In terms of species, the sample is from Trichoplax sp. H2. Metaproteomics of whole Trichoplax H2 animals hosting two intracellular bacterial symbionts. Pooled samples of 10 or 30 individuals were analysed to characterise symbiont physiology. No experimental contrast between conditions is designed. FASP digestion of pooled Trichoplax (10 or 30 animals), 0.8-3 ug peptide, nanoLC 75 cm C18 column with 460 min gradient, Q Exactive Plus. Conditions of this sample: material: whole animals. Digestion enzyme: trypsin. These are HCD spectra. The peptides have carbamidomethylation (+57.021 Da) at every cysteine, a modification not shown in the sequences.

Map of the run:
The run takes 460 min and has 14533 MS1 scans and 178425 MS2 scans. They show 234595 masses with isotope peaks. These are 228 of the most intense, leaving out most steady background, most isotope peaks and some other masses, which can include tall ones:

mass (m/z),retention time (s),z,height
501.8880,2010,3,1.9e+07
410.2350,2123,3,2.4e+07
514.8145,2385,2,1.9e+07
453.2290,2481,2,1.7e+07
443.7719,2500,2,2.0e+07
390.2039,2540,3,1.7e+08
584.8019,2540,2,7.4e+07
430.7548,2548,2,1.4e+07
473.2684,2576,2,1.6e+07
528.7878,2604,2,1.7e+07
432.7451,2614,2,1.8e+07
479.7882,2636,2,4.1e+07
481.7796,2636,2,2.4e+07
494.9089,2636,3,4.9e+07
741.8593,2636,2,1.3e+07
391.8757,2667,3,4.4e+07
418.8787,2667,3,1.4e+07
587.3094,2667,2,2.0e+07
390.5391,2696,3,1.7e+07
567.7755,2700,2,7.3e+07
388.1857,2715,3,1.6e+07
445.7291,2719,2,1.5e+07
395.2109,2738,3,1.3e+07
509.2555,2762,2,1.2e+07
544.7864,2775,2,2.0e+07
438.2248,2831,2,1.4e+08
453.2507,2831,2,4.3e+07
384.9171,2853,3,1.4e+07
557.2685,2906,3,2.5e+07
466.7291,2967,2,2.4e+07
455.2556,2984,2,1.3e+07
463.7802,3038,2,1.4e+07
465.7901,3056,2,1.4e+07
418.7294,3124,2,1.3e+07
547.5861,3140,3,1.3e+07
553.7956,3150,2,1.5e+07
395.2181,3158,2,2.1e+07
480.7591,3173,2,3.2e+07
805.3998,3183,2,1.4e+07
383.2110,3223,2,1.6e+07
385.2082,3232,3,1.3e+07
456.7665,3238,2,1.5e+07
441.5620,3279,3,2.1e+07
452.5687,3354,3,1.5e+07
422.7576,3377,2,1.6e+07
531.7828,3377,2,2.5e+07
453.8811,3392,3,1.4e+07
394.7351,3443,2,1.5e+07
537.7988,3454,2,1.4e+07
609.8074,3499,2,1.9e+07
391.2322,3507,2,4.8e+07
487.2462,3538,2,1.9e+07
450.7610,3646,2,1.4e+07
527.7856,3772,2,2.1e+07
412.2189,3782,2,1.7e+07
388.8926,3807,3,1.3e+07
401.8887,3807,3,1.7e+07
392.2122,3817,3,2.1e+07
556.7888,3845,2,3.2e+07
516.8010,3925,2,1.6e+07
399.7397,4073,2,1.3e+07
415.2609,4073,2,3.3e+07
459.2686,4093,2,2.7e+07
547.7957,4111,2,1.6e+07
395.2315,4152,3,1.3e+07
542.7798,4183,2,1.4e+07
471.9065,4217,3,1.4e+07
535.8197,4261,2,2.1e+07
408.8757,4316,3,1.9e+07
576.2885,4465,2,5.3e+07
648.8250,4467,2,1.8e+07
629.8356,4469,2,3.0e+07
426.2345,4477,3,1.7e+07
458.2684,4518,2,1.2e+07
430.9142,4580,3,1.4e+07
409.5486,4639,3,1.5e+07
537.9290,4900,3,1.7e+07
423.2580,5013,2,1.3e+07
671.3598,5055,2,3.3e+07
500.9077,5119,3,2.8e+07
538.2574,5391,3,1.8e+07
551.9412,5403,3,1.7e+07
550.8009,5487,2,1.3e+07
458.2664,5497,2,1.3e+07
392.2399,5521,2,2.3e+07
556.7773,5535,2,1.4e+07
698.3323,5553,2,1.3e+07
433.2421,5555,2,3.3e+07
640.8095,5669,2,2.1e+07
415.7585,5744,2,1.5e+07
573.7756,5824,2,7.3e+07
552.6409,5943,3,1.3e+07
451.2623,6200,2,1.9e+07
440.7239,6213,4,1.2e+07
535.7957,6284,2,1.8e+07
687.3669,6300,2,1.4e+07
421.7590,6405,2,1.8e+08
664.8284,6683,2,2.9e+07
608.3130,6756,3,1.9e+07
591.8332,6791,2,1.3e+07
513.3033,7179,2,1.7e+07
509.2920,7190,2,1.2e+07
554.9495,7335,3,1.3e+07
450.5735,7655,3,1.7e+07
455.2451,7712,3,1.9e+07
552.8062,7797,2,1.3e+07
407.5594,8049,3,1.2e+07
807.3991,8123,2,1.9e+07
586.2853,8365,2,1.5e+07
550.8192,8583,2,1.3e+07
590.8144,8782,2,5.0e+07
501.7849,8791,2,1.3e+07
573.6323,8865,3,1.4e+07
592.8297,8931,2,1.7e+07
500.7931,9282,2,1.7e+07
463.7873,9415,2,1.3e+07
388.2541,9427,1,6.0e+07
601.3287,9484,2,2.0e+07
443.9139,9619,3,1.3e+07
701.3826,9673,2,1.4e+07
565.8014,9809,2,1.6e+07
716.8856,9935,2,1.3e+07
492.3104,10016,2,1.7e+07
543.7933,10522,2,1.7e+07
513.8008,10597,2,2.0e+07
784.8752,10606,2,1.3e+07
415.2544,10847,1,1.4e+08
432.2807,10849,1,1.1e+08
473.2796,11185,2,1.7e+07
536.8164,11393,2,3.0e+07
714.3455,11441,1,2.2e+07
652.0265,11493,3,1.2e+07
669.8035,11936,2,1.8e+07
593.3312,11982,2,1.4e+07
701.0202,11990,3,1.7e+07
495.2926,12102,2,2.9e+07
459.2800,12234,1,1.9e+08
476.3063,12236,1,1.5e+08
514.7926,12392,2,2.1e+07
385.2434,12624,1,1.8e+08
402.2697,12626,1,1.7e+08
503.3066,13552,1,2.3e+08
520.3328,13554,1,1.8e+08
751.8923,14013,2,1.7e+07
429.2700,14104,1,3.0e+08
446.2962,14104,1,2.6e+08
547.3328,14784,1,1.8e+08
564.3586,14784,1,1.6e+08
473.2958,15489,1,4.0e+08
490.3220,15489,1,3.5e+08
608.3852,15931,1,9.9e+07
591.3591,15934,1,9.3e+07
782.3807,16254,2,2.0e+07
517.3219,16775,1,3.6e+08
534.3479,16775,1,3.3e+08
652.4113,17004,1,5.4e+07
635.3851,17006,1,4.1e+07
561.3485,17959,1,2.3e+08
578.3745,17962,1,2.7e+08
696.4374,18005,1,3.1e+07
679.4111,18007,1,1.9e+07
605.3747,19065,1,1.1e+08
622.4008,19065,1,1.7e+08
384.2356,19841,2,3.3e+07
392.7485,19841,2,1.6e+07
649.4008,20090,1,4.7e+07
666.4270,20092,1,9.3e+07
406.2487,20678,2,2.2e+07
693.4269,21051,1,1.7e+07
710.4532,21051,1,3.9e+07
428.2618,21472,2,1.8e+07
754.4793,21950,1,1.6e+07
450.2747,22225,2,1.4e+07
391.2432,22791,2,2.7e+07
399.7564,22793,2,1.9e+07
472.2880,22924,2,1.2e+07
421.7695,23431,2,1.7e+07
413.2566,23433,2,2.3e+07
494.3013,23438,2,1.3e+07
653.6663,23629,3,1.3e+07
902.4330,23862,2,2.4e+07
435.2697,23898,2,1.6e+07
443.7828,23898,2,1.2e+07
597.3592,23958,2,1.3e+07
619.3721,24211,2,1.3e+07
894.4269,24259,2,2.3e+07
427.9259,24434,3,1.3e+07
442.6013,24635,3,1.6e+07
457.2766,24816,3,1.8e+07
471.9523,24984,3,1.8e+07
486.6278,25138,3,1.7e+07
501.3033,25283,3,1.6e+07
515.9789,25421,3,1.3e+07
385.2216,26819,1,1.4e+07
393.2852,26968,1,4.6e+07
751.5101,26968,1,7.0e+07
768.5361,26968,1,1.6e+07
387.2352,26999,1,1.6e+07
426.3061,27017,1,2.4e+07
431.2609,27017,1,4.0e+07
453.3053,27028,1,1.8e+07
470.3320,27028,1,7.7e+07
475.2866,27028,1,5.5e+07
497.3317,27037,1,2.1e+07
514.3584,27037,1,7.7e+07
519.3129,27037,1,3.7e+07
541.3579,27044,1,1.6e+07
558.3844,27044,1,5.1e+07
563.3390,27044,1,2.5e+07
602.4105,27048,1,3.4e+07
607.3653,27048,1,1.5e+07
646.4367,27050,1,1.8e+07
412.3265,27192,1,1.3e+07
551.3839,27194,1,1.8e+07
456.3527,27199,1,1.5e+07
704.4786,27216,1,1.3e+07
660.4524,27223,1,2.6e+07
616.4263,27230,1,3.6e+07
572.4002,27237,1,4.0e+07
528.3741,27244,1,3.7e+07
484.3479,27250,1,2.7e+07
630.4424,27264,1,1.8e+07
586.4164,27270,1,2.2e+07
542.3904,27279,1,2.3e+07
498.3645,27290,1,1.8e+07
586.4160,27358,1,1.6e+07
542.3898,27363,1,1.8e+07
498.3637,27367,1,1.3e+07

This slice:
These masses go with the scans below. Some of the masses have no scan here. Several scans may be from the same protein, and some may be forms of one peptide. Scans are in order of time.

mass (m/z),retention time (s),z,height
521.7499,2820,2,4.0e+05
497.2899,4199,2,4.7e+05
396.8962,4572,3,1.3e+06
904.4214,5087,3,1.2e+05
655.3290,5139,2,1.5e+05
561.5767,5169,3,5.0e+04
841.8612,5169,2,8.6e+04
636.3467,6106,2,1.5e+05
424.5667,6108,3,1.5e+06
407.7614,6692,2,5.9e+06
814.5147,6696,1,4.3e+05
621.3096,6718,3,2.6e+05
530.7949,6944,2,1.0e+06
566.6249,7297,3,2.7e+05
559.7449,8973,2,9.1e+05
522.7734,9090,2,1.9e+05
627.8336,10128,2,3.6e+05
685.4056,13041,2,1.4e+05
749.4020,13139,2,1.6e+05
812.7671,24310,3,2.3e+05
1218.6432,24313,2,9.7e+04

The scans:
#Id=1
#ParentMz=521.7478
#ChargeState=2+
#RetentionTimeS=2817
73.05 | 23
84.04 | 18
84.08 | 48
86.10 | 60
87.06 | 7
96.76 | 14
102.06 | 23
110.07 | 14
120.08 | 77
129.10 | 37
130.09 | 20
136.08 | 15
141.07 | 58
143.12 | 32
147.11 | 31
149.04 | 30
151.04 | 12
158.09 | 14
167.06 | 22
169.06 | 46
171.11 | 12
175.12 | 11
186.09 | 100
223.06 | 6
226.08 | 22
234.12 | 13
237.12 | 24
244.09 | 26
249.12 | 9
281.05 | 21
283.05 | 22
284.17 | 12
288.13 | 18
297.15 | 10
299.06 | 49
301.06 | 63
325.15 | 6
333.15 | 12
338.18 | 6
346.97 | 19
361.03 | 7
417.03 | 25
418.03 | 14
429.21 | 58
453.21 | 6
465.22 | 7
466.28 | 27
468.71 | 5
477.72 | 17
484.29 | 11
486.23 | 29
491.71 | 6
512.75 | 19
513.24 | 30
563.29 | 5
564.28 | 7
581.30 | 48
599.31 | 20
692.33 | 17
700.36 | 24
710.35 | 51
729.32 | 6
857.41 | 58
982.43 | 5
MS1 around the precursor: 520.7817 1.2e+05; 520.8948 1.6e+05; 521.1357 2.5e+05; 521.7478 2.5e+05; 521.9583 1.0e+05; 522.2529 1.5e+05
Ions assigned:
b2	186.09
F immonium	120.08
y6^2+	429.21
y6	857.41
y5	710.35
y4	581.30
K-17 immonium	84.08
b2-17	169.06
y1-18	129.10
y1	147.11
prec-17^2+	513.24
y7^2+	486.23
y3	466.28
E immonium	102.06
y1-17	130.09
E-18 immonium	84.04
y7-17^2+	477.72
y5-18	692.33
Y immonium	136.08
a2	158.09
b3	333.15
N immonium	87.06
y4-17	564.28
y4-18	563.29
Top hit: ANFEDRYK [90%]
Protein: 60S ribosomal protein L27 (TRIADDRAFT_63098, B3RQZ4, Trichoplax adhaerens)

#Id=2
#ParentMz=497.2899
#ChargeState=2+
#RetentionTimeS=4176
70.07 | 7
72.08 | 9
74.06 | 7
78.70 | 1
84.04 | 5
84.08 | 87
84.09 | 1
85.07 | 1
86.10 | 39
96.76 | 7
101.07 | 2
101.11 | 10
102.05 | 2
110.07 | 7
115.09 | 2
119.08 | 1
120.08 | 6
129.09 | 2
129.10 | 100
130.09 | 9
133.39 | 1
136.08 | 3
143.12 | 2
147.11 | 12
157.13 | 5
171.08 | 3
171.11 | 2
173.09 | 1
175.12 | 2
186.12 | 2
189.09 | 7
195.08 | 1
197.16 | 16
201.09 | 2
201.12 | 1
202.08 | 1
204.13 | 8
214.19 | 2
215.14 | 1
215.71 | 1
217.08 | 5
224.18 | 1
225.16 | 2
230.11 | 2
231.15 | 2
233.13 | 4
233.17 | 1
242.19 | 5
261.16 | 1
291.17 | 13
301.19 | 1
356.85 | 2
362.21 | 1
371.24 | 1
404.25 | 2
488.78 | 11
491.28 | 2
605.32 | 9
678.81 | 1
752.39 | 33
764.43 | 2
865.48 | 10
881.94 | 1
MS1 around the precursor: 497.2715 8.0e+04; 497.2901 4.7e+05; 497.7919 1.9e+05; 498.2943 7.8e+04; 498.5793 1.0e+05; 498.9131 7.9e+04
Ions assigned:
y1-18	129.10
K-17 immonium	84.08
L/I immonium	86.10
y6	752.39
y1	147.11
prec-17^2+	488.78
a1	101.11
y7	865.48
y1-17	130.09
b2	242.19
E-18 immonium	84.04
Y immonium	136.08
b2-17	225.16
E immonium	102.05
a2	214.19
b2-18	224.18
y2	261.16
Top hit: KIKEAYNK [55%]
Protein: Adhesion G protein-coupled receptor L3 (TRIADDRAFT_55942, B3RTJ0, Trichoplax adhaerens), if the peptide is right

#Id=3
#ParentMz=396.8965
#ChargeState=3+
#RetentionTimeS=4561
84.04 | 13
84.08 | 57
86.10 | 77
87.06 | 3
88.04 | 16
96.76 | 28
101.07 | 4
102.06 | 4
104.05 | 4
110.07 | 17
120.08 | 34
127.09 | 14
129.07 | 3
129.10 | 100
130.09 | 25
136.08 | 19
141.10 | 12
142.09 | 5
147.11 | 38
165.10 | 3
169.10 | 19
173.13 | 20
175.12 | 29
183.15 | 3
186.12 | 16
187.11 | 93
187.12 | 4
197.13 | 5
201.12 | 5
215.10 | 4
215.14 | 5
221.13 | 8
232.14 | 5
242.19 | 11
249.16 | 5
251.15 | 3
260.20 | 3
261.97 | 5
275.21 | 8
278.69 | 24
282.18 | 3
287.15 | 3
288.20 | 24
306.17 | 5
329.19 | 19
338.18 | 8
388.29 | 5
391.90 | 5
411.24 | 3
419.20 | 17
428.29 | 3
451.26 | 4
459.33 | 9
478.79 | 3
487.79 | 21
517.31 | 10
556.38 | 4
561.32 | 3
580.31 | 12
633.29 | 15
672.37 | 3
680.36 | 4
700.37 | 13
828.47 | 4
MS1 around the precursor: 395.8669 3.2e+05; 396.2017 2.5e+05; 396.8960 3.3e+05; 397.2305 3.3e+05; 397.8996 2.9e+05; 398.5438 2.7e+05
Ions assigned:
y1-18	129.10
a2	187.11
L/I immonium	86.10
K-17 immonium	84.08
y1	147.11
F immonium	120.08
y1-17	130.09
y5^2+	278.69
y8^2+	487.79
internal-FRD	419.20
a1	88.04
b5	633.29
y4	459.33
y2	275.21
y3	388.29
y5	556.38
b2	215.10
internal-PAL	282.18
y8-18^2+	478.79
Top hit: DVFRDPALKK [99%]
Protein: 60S ribosomal protein L27 (TRIADDRAFT_63098, B3RQZ4, Trichoplax adhaerens)

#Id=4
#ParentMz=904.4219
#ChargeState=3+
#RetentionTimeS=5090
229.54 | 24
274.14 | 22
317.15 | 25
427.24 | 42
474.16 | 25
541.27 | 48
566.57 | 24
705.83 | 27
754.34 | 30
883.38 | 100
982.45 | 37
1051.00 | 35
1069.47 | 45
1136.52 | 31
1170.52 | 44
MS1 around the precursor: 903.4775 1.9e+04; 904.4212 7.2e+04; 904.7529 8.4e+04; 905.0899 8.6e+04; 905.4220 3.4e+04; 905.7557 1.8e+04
Ions assigned:
y7	883.38
b11^2+	541.27
y9	1069.47
y10	1170.52
b4	427.24
y8	982.45
y6	754.34
b15-17^2+	705.83
internal-TNT	317.15
Top hit: VGNRPLTGGDNASSTNTSVEYNNSEK [90%]
Protein: FAM21/CAPZIP domain-containing protein (TRIADDRAFT_51354, B3RIT0, Trichoplax adhaerens)

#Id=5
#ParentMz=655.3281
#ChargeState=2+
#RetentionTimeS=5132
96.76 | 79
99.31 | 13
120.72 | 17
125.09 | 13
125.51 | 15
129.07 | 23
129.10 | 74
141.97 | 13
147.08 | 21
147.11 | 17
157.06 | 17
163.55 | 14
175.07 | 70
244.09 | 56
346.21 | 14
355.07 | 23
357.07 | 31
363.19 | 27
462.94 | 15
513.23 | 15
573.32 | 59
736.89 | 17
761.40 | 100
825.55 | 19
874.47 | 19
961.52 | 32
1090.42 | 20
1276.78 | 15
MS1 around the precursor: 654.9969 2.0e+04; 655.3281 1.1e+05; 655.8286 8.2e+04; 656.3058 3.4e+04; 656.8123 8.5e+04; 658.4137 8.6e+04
Ions assigned:
y7	761.40
y1-18	129.10
b2	175.07
y5	573.32
b3-18	244.09
y9	961.52
y3	363.19
a2	147.08
y8	874.47
y1	147.11
b2-18	157.06
Top hit: SSSSSLSTPISEK [99%]
Protein: FAM21/CAPZIP domain-containing protein (TRIADDRAFT_51354, B3RIT0, Trichoplax adhaerens)

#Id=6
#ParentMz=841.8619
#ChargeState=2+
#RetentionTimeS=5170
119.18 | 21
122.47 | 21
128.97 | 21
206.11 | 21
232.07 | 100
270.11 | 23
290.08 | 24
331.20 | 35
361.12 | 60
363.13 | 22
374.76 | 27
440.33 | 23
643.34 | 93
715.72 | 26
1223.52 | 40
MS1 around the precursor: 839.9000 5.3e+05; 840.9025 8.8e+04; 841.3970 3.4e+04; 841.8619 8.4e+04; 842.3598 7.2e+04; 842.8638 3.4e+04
Ions assigned:
b2	232.07
y6	643.34
b3	361.12
y10	1223.52
y3	331.20
internal-CE	290.08
Top hit: ACEVEYQCPTNPSK [90%]
Protein: VWFA domain-containing protein (TRIADDRAFT_55341, B3RUM1, Trichoplax adhaerens)

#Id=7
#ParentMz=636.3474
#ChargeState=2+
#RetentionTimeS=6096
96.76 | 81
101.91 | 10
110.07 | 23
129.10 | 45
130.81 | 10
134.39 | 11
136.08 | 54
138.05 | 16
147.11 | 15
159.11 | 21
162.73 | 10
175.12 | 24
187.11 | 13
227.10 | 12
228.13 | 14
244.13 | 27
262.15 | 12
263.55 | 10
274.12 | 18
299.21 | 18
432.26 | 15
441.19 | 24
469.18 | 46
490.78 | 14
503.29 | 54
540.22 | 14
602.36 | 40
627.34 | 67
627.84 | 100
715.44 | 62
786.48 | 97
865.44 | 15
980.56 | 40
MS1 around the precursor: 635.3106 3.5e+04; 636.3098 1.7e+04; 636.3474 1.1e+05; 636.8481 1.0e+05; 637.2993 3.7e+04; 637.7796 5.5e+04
Ions assigned:
prec-17^2+	627.84
y8	786.48
prec-18^2+	627.34
y7	715.44
y5	503.29
Y immonium	136.08
b4-17	469.18
y10	980.56
y6	602.36
y1	175.12
H immonium	110.07
b2-18	274.12
y4	432.26
b5-17	540.22
internal-VAG	228.13
y10^2+	490.78
y2	262.15
Top hit: QYGHALVAGISR [99%]
Protein: 60S ribosomal protein L27 (TRIADDRAFT_63098, B3RQZ4, Trichoplax adhaerens)

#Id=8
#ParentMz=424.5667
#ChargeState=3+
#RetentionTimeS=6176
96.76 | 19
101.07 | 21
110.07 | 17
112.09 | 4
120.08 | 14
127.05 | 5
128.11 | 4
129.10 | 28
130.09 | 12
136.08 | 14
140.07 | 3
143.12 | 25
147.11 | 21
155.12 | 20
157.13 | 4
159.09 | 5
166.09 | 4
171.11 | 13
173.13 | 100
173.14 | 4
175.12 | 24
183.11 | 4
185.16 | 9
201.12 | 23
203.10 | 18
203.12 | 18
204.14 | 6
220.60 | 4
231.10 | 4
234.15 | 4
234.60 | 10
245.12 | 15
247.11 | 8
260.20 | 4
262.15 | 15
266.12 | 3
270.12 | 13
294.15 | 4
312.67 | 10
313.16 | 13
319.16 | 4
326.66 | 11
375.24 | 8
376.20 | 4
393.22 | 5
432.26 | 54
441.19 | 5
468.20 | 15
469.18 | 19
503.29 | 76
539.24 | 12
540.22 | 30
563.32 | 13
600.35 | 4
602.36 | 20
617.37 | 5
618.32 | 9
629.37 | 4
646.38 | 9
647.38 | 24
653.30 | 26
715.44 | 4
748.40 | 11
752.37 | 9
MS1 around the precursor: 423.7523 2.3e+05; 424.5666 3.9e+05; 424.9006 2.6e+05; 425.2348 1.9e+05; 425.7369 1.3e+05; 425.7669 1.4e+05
Same neutral mass as scan 7, in a different charge state. Recurring here: scan 7's y1, y2, y4, y5, y6 and y7.
Ions assigned:
internal-IS-28	173.13
y5	503.29
y4	432.26
b5-17	540.22
b6-17	653.30
internal-VA-28	143.12
y1	175.12
internal-IS	201.12
a1	101.07
y6	602.36
b4-17	469.18
H immonium	110.07
y2	262.15
y2-17	245.12
b4-18	468.20
Y immonium	136.08
internal-VA	171.11
b5-18^2+	270.12
b5-18	539.24
b6-18^2+	326.66
b4-18^2+	234.60
b7-17	752.37
y3	375.24
y7	715.44
b7-18^2+	376.20
internal-IS-18	183.11
R-17 immonium	112.09
internal-GHA	266.12
Top hit: QYGHALVAGISR [99%]
Protein: 60S ribosomal protein L27 (TRIADDRAFT_63098, B3RQZ4, Trichoplax adhaerens)

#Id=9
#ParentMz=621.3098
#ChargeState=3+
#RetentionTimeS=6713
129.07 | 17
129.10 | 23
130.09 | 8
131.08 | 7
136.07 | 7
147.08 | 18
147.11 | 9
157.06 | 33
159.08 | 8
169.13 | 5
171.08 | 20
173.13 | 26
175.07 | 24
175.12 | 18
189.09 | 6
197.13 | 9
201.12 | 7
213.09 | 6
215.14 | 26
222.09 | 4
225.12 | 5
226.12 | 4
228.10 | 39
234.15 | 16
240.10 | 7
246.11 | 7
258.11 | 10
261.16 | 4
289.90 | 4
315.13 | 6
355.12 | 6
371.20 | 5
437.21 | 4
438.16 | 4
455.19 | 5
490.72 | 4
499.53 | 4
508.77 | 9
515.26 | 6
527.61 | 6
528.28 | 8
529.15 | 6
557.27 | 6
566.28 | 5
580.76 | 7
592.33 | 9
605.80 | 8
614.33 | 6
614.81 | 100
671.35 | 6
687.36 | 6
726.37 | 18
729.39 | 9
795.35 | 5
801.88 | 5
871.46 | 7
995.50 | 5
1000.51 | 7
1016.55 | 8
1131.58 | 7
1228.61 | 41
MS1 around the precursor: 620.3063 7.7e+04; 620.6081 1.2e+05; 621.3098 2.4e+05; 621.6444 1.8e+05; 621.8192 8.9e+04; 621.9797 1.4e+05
Ions assigned:
y12^2+	614.81
y12	1228.61
b3-18	228.10
b2-18	157.06
internal-SI-28	173.13
b2	175.07
y1-18	129.10
internal-ST-18	171.08
a2	147.08
y2	234.15
y6	592.33
y10^2+	508.77
y1	147.11
y7	729.39
y12-18^2+	605.80
y10	1016.55
internal-SA	159.08
y1-17	130.09
internal-SA-28	131.08
internal-SI	201.12
b3	246.11
y11	1131.58
internal-PD	213.09
b4-18	315.13
y13^2+	671.35
internal-ST	189.09
y11^2+	566.28
Top hit: SSASTSIPDSSLHSASLSK [99%]
Protein: FAM21/CAPZIP domain-containing protein (TRIADDRAFT_51354, B3RIT0, Trichoplax adhaerens)

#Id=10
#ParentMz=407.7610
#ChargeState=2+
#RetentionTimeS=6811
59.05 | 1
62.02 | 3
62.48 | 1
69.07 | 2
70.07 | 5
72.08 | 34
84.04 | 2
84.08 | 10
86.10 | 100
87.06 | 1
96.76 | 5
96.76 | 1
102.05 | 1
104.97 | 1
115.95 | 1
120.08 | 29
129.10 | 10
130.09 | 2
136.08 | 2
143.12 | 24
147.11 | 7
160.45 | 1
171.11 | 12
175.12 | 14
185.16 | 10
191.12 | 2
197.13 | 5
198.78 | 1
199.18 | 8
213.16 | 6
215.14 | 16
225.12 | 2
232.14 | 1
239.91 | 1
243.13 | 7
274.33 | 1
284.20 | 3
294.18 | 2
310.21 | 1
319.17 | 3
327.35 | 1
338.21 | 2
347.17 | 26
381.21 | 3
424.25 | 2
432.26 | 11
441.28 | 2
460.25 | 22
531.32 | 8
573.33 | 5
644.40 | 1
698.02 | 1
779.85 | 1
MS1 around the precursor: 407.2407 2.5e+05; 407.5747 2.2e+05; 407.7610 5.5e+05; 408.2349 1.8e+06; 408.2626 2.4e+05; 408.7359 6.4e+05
Ions assigned:
L/I immonium	86.10
V immonium	72.08
a2	143.12
y1	175.12
b2	171.11
y4	432.26
internal-VI-28	185.16
y5	531.32
internal-VI	213.16
y3	319.17
b3	284.20
y6	644.40
y2	232.14
Top hit: AVIVLSGR [99%]
Protein: 60S ribosomal protein L27 (TRIADDRAFT_63098, B3RQZ4, Trichoplax adhaerens)

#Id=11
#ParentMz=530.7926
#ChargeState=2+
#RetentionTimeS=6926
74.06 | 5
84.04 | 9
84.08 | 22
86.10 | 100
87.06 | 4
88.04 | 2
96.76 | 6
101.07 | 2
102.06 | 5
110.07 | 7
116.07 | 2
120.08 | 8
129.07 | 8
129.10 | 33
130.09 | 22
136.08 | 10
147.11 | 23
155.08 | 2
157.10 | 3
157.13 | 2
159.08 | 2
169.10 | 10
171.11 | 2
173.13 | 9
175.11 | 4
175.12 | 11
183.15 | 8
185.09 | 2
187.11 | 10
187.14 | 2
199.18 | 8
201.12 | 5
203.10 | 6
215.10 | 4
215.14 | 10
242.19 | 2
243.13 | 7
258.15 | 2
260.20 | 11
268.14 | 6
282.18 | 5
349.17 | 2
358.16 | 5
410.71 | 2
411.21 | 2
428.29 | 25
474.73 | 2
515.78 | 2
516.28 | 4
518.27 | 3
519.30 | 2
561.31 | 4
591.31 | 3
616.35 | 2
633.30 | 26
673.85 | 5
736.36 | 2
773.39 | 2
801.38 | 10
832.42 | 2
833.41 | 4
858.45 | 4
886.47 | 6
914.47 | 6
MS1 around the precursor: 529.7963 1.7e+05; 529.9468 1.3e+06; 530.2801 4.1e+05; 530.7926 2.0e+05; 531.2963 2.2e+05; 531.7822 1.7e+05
Relative to scan 3, the neutral mass is about 128.10 Da lighter. Recurring here: that scan's b2, b5 and y1. Shifted by that mass: that scan's y3 to 260.20 (y2 here), y5 to 428.29 (y4 here).
Ions assigned:
L/I immonium	86.10
y1-18	129.10
b5	633.30
y4	428.29
y1	147.11
y1-17	130.09
K-17 immonium	84.08
y2	260.20
internal-PA	169.10
b7	801.38
a2	187.11
F immonium	120.08
b8	914.47
internal-PAL	282.18
b2	215.10
b4	518.27
a1	88.04
a7	773.39
y2-18	242.19
Top hit: DVFRDPALK [98%]
Protein: 60S ribosomal protein L27 (TRIADDRAFT_63098, B3RQZ4, Trichoplax adhaerens)

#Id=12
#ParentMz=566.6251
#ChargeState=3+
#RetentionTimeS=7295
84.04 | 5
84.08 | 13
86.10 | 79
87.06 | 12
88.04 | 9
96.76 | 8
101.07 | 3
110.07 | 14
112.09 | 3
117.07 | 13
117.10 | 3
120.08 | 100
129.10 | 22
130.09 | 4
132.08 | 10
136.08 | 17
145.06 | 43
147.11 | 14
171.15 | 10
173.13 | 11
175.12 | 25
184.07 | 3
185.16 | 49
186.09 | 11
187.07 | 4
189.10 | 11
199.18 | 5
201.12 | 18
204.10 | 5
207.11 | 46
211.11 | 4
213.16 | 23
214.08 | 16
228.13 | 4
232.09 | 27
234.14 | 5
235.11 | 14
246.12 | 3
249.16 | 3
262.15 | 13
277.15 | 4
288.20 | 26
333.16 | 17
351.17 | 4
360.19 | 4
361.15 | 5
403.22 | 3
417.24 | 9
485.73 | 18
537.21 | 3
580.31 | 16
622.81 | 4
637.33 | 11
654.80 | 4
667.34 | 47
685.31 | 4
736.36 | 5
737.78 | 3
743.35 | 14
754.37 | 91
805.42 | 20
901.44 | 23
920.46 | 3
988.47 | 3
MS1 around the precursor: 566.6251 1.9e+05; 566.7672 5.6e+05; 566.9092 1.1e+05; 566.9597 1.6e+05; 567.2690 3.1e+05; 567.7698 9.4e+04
Ions assigned:
F immonium	120.08
L/I immonium	86.10
a2	185.16
y1	175.12
y8-18	901.44
b2	213.16
y7	805.42
y13^2+	743.35
H immonium	110.07
y2	262.15
N immonium	87.06
y5	637.33
D immonium	88.04
E-18 immonium	84.04
y12-17^2+	685.31
R-17 immonium	112.09
Q immonium	101.07
y7^2+	403.22
Top hit: VLVQSDHNPAFVESR [90%]
Protein: Insulin-degrading enzyme (TRIADDRAFT_28404, B3S2Y5, Trichoplax adhaerens)
Further peaks fit a co-eluting peptide: SGSFSSYELR [z=2] - b2 145.06, b3 232.09, y2 288.20, y3 417.24, y4 580.31, y5 667.34, y6 754.37, y8 988.47

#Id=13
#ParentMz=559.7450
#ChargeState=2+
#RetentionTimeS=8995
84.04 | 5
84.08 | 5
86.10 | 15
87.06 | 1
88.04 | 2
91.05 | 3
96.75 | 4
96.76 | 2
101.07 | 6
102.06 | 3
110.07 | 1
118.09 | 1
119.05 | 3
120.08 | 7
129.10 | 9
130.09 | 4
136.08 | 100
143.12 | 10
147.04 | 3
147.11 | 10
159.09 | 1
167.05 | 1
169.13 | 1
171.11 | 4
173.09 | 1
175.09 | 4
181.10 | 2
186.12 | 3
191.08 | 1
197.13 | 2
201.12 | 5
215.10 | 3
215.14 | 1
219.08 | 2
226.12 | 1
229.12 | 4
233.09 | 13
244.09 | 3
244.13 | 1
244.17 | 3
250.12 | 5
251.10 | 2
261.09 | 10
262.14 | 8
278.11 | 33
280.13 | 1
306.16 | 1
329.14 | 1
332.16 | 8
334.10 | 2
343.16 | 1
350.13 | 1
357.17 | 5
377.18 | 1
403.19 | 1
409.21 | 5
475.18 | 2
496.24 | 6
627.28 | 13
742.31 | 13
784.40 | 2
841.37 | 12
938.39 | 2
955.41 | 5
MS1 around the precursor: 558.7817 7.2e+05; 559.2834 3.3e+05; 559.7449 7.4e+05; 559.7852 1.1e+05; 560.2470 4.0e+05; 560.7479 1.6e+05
Ions assigned:
Y immonium	136.08
b2	278.11
y6	742.31
y5	627.28
y7	841.37
b2-17	261.09
y1	147.11
y1-18	129.10
y2	262.14
F immonium	120.08
y4	496.24
K-17 immonium	84.08
a2	250.12
y3	409.21
y8	955.41
y1-17	130.09
internal-VD	215.10
y8-17	938.39
internal-DMS	334.10
internal-MS	219.08
b4-17	475.18
D immonium	88.04
internal-NVD	329.14
N immonium	87.06
internal-SFD	350.13
b3	377.18
y2-18	244.13
Top hit: YNVDMSFDK [99%]
Protein: 60S ribosomal protein L27 (TRIADDRAFT_63098, B3RQZ4, Trichoplax adhaerens)

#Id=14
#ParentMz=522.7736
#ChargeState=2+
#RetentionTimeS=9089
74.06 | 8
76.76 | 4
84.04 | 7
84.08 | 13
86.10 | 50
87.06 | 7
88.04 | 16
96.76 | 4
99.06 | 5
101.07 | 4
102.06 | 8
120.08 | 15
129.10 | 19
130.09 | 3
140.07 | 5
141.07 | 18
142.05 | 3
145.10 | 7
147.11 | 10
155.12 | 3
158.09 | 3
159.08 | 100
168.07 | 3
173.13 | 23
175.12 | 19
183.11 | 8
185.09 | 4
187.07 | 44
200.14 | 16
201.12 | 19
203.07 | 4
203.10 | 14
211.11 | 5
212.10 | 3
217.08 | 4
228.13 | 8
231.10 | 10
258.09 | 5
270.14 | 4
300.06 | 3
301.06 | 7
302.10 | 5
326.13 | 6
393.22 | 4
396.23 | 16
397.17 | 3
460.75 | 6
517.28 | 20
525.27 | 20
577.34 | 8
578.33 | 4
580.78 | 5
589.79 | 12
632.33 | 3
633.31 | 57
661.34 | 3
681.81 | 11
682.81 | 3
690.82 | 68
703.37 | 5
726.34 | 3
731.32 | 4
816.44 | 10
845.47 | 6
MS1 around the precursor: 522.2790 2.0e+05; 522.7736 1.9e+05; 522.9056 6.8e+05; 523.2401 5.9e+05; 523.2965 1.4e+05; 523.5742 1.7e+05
Ions assigned:
L/I immonium	86.10
y4	517.28
y1-18	129.10
a2	201.12
D immonium	88.04
K-17 immonium	84.08
y1	147.11
y7	816.44
a1	102.06
E-18 immonium	84.04
b3-18	326.13
b2-18	211.11
y1-17	130.09
b4-18	397.17
Top hit: EVDAIPCIK [90%]
Protein: FAM21/CAPZIP domain-containing protein (TRIADDRAFT_51354, B3RIT0, Trichoplax adhaerens)

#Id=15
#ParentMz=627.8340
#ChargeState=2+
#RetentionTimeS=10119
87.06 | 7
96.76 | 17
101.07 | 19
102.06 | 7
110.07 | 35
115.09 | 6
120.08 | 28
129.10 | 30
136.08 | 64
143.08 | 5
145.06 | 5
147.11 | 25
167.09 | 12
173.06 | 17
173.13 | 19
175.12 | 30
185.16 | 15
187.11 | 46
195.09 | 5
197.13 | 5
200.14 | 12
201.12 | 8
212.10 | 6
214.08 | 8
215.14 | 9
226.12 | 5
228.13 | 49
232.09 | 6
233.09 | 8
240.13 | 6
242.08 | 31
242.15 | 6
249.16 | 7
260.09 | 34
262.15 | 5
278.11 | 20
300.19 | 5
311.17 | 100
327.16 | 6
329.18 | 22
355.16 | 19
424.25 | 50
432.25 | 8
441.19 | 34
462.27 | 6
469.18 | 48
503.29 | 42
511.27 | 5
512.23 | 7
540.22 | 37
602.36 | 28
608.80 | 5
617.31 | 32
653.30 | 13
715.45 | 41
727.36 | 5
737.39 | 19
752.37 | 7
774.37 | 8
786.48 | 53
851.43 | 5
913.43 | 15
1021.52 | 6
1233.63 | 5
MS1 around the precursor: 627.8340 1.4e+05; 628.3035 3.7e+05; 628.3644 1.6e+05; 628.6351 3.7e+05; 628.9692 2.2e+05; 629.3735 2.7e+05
Compared with scan 8, this peptide measures about 17.02 Da lighter. Shared peaks include that scan's y1, y2, y4, y5, y6 and y7.
Ions assigned:
Y immonium	136.08
y8	786.48
internal-VAG	228.13
b4	469.18
y5	503.29
y7	715.45
b5	540.22
H immonium	110.07
a4	441.19
y1	175.12
y6	602.36
internal-AGIS	329.18
Q immonium	101.07
b6	653.30
y4	432.25
a5	512.23
b7	752.37
y9^2+	462.27
internal-AGI	242.15
y2	262.15
Top hit: (pyro)-QYGHALVAGISR [99%]
Protein: 60S ribosomal protein L27 (TRIADDRAFT_63098, B3RQZ4, Trichoplax adhaerens)

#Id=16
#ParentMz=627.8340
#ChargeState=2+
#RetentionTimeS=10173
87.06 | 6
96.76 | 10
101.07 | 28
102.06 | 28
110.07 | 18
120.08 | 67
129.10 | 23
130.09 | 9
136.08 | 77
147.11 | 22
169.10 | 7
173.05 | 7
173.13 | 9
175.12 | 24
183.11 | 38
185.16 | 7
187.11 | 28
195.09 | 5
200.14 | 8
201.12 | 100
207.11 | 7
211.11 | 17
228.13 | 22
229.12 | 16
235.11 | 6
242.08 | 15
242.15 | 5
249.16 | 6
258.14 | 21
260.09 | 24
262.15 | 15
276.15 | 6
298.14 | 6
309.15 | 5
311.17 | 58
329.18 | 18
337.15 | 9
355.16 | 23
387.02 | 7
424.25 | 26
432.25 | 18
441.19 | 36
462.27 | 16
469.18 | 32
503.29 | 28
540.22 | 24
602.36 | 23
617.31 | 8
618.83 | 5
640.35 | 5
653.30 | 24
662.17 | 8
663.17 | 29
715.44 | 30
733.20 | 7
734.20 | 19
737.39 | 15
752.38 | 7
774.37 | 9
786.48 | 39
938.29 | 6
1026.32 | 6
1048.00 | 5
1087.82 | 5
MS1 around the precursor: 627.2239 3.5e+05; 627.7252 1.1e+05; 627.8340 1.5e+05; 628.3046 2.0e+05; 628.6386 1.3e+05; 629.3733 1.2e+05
The same precursor as scan 15. The peaks in common include that scan's y1, y2, y4, y5, y6, y7, y8 and y9^2+.
Ions assigned:
Y immonium	136.08
y8	786.48
a4	441.19
b4	469.18
y7	715.44
y5	503.29
Q immonium	101.07
y1	175.12
b5	540.22
b6	653.30
y6	602.36
internal-VAG	228.13
internal-GIS	258.14
y4	432.25
internal-AGIS	329.18
H immonium	110.07
y9^2+	462.27
y2	262.15
b7	752.38
internal-AGI	242.15
prec-18^2+	618.83
Top hit: (pyro)-QYGHALVAGISR [99%]
Protein: 60S ribosomal protein L27 (TRIADDRAFT_63098, B3RQZ4, Trichoplax adhaerens)

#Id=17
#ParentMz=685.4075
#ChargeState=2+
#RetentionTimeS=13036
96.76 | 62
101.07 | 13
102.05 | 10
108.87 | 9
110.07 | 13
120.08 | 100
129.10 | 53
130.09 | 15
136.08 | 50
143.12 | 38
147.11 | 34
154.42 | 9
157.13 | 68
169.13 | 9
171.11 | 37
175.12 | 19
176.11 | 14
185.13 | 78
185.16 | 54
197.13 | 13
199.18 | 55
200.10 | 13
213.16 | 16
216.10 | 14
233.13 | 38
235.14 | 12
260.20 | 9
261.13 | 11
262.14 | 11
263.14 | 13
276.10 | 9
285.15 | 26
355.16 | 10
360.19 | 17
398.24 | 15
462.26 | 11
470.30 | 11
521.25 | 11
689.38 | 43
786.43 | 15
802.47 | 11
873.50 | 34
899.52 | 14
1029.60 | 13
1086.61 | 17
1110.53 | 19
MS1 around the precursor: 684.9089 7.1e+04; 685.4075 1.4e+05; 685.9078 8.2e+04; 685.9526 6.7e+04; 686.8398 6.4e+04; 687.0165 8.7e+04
Ions assigned:
b2	185.13
a2	157.13
y1-18	129.10
y7	689.38
y1	147.11
y9	873.50
y12	1086.61
b5	398.24
y1-17	130.09
y11	1029.60
y8	802.47
y2	260.20
Top hit: ALVGGVALPSASSIK [99%]
Protein: FAM21/CAPZIP domain-containing protein (TRIADDRAFT_51354, B3RIT0, Trichoplax adhaerens)

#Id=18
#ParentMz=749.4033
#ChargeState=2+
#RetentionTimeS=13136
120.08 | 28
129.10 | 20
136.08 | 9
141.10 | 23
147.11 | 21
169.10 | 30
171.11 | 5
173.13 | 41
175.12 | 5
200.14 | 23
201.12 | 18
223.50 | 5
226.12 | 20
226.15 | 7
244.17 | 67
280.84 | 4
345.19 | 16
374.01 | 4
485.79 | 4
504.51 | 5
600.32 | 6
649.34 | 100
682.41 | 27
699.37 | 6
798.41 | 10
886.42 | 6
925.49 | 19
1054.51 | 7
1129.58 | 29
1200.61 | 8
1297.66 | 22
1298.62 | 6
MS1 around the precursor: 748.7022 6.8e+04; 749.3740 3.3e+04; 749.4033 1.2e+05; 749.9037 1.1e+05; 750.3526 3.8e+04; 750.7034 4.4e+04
Ions assigned:
y12^2+	649.34
y2	244.17
a2	173.13
internal-PA	169.10
y10	1129.58
F immonium	120.08
y6	682.41
internal-PA-28	141.10
y12	1297.66
y1	147.11
internal-PAG	226.12
y1-18	129.10
y8	925.49
b2	201.12
y11	1200.61
y2-18	226.15
Top hit: SLPAGFNEPVLEPK [99%]
Protein: FAM21/CAPZIP domain-containing protein (TRIADDRAFT_51354, B3RIT0, Trichoplax adhaerens)

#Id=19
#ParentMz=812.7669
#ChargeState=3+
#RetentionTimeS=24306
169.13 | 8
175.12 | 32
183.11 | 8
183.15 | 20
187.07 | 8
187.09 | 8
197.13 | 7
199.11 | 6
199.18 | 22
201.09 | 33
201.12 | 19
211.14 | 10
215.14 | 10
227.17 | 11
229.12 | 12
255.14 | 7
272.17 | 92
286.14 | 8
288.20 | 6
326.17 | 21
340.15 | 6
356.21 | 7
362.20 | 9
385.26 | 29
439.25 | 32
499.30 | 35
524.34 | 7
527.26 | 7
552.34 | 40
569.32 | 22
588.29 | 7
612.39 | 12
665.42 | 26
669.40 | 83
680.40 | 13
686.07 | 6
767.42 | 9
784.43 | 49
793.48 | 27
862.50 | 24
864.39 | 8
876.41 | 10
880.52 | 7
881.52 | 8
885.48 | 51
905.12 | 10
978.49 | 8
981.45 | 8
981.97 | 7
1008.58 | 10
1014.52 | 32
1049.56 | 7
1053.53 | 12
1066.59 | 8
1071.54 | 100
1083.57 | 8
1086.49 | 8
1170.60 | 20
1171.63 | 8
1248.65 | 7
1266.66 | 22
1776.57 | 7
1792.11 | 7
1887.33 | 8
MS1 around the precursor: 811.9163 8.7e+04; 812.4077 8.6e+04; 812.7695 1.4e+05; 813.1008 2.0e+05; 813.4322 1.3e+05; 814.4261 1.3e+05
Ions assigned:
y10	1071.54
y2	272.17
y6	669.40
y8	885.48
y7	784.43
b5	552.34
y4	499.30
internal-AE	201.09
y9	1014.52
b4	439.25
y1	175.12
y3	385.26
b7	793.48
b6	665.42
b8-18	862.50
b11	1266.66
internal-LI-28	199.18
internal-PLD	326.17
y11	1170.60
a2	183.15
internal-LD-28	201.12
internal-PLDLIQ	680.40
internal-LD	229.12
y5	612.39
y10-18	1053.53
internal-LI	227.17
b2	211.14
b9	1066.59
internal-GE	187.07
internal-EVG	286.14
y2-17	255.14
b8	880.52
b9-17	1049.56
b11-18	1248.65
a5	524.34
Top hit: IPLDLIQSWAEVGETDGLNLPR [98%]
Protein: Insulin-degrading enzyme (TRIADDRAFT_28404, B3S2Y5, Trichoplax adhaerens)

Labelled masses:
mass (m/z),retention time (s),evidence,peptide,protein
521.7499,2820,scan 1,ANFEDRYK,60S ribosomal protein L27 (B3RQZ4)
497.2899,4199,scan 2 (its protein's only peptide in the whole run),KIKEAYNK (uncertain),"Adhesion G protein-coupled receptor L3 (B3RTJ0), if the peptide is right (rests on one peptide)"
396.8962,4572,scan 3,DVFRDPALKK,60S ribosomal protein L27 (B3RQZ4)
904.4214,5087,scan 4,VGNRPLTGGDNASSTNTSVEYNNSEK,FAM21/CAPZIP domain-containing protein (B3RIT0)
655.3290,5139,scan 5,SSSSSLSTPISEK,FAM21/CAPZIP domain-containing protein (B3RIT0)
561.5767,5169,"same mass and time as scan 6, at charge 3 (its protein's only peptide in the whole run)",ACEVEYQCPTNPSK,VWFA domain-containing protein (B3RUM1) (rests on one peptide)
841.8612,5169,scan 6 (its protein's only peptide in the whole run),ACEVEYQCPTNPSK,VWFA domain-containing protein (B3RUM1) (rests on one peptide)
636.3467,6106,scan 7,QYGHALVAGISR,60S ribosomal protein L27 (B3RQZ4)
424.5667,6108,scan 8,QYGHALVAGISR,60S ribosomal protein L27 (B3RQZ4)
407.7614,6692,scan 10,AVIVLSGR,60S ribosomal protein L27 (B3RQZ4)
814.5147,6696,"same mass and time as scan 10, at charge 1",AVIVLSGR,60S ribosomal protein L27 (B3RQZ4)
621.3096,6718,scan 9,SSASTSIPDSSLHSASLSK,FAM21/CAPZIP domain-containing protein (B3RIT0)
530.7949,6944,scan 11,DVFRDPALK,60S ribosomal protein L27 (B3RQZ4)
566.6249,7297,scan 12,VLVQSDHNPAFVESR,Insulin-degrading enzyme (B3S2Y5)
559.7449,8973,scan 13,YNVDMSFDK,60S ribosomal protein L27 (B3RQZ4)
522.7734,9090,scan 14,EVDAIPCIK,FAM21/CAPZIP domain-containing protein (B3RIT0)
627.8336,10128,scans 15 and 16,(pyro)-QYGHALVAGISR,60S ribosomal protein L27 (B3RQZ4)
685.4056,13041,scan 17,ALVGGVALPSASSIK,FAM21/CAPZIP domain-containing protein (B3RIT0)
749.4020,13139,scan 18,SLPAGFNEPVLEPK,FAM21/CAPZIP domain-containing protein (B3RIT0)
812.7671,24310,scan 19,IPLDLIQSWAEVGETDGLNLPR,Insulin-degrading enzyme (B3S2Y5)
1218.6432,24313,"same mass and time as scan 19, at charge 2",IPLDLIQSWAEVGETDGLNLPR,Insulin-degrading enzyme (B3S2Y5)

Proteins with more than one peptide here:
- Scans 1, 3, 7, 8, 10, 11, 13, 15 and 16: 6 peptides of 60S ribosomal protein L27 (TRIADDRAFT_63098, B3RQZ4, Trichoplax adhaerens). These scans cover residues 10-17, 37-48, 85-93, 99-108 and 116-123 of its 136 residues.
- Scans 4, 5, 9, 14, 17 and 18: 6 peptides of FAM21/CAPZIP domain-containing protein (TRIADDRAFT_51354, B3RIT0, Trichoplax adhaerens). These scans cover residues 153-161, 198-211, 590-604, 1014-1026, 1132-1150 and 1484-1509 of its 1607 residues.
- Scans 12 and 19: 2 peptides of Insulin-degrading enzyme (TRIADDRAFT_28404, B3S2Y5, Trichoplax adhaerens). These scans cover residues 467-488 and 810-824 of its 940 residues.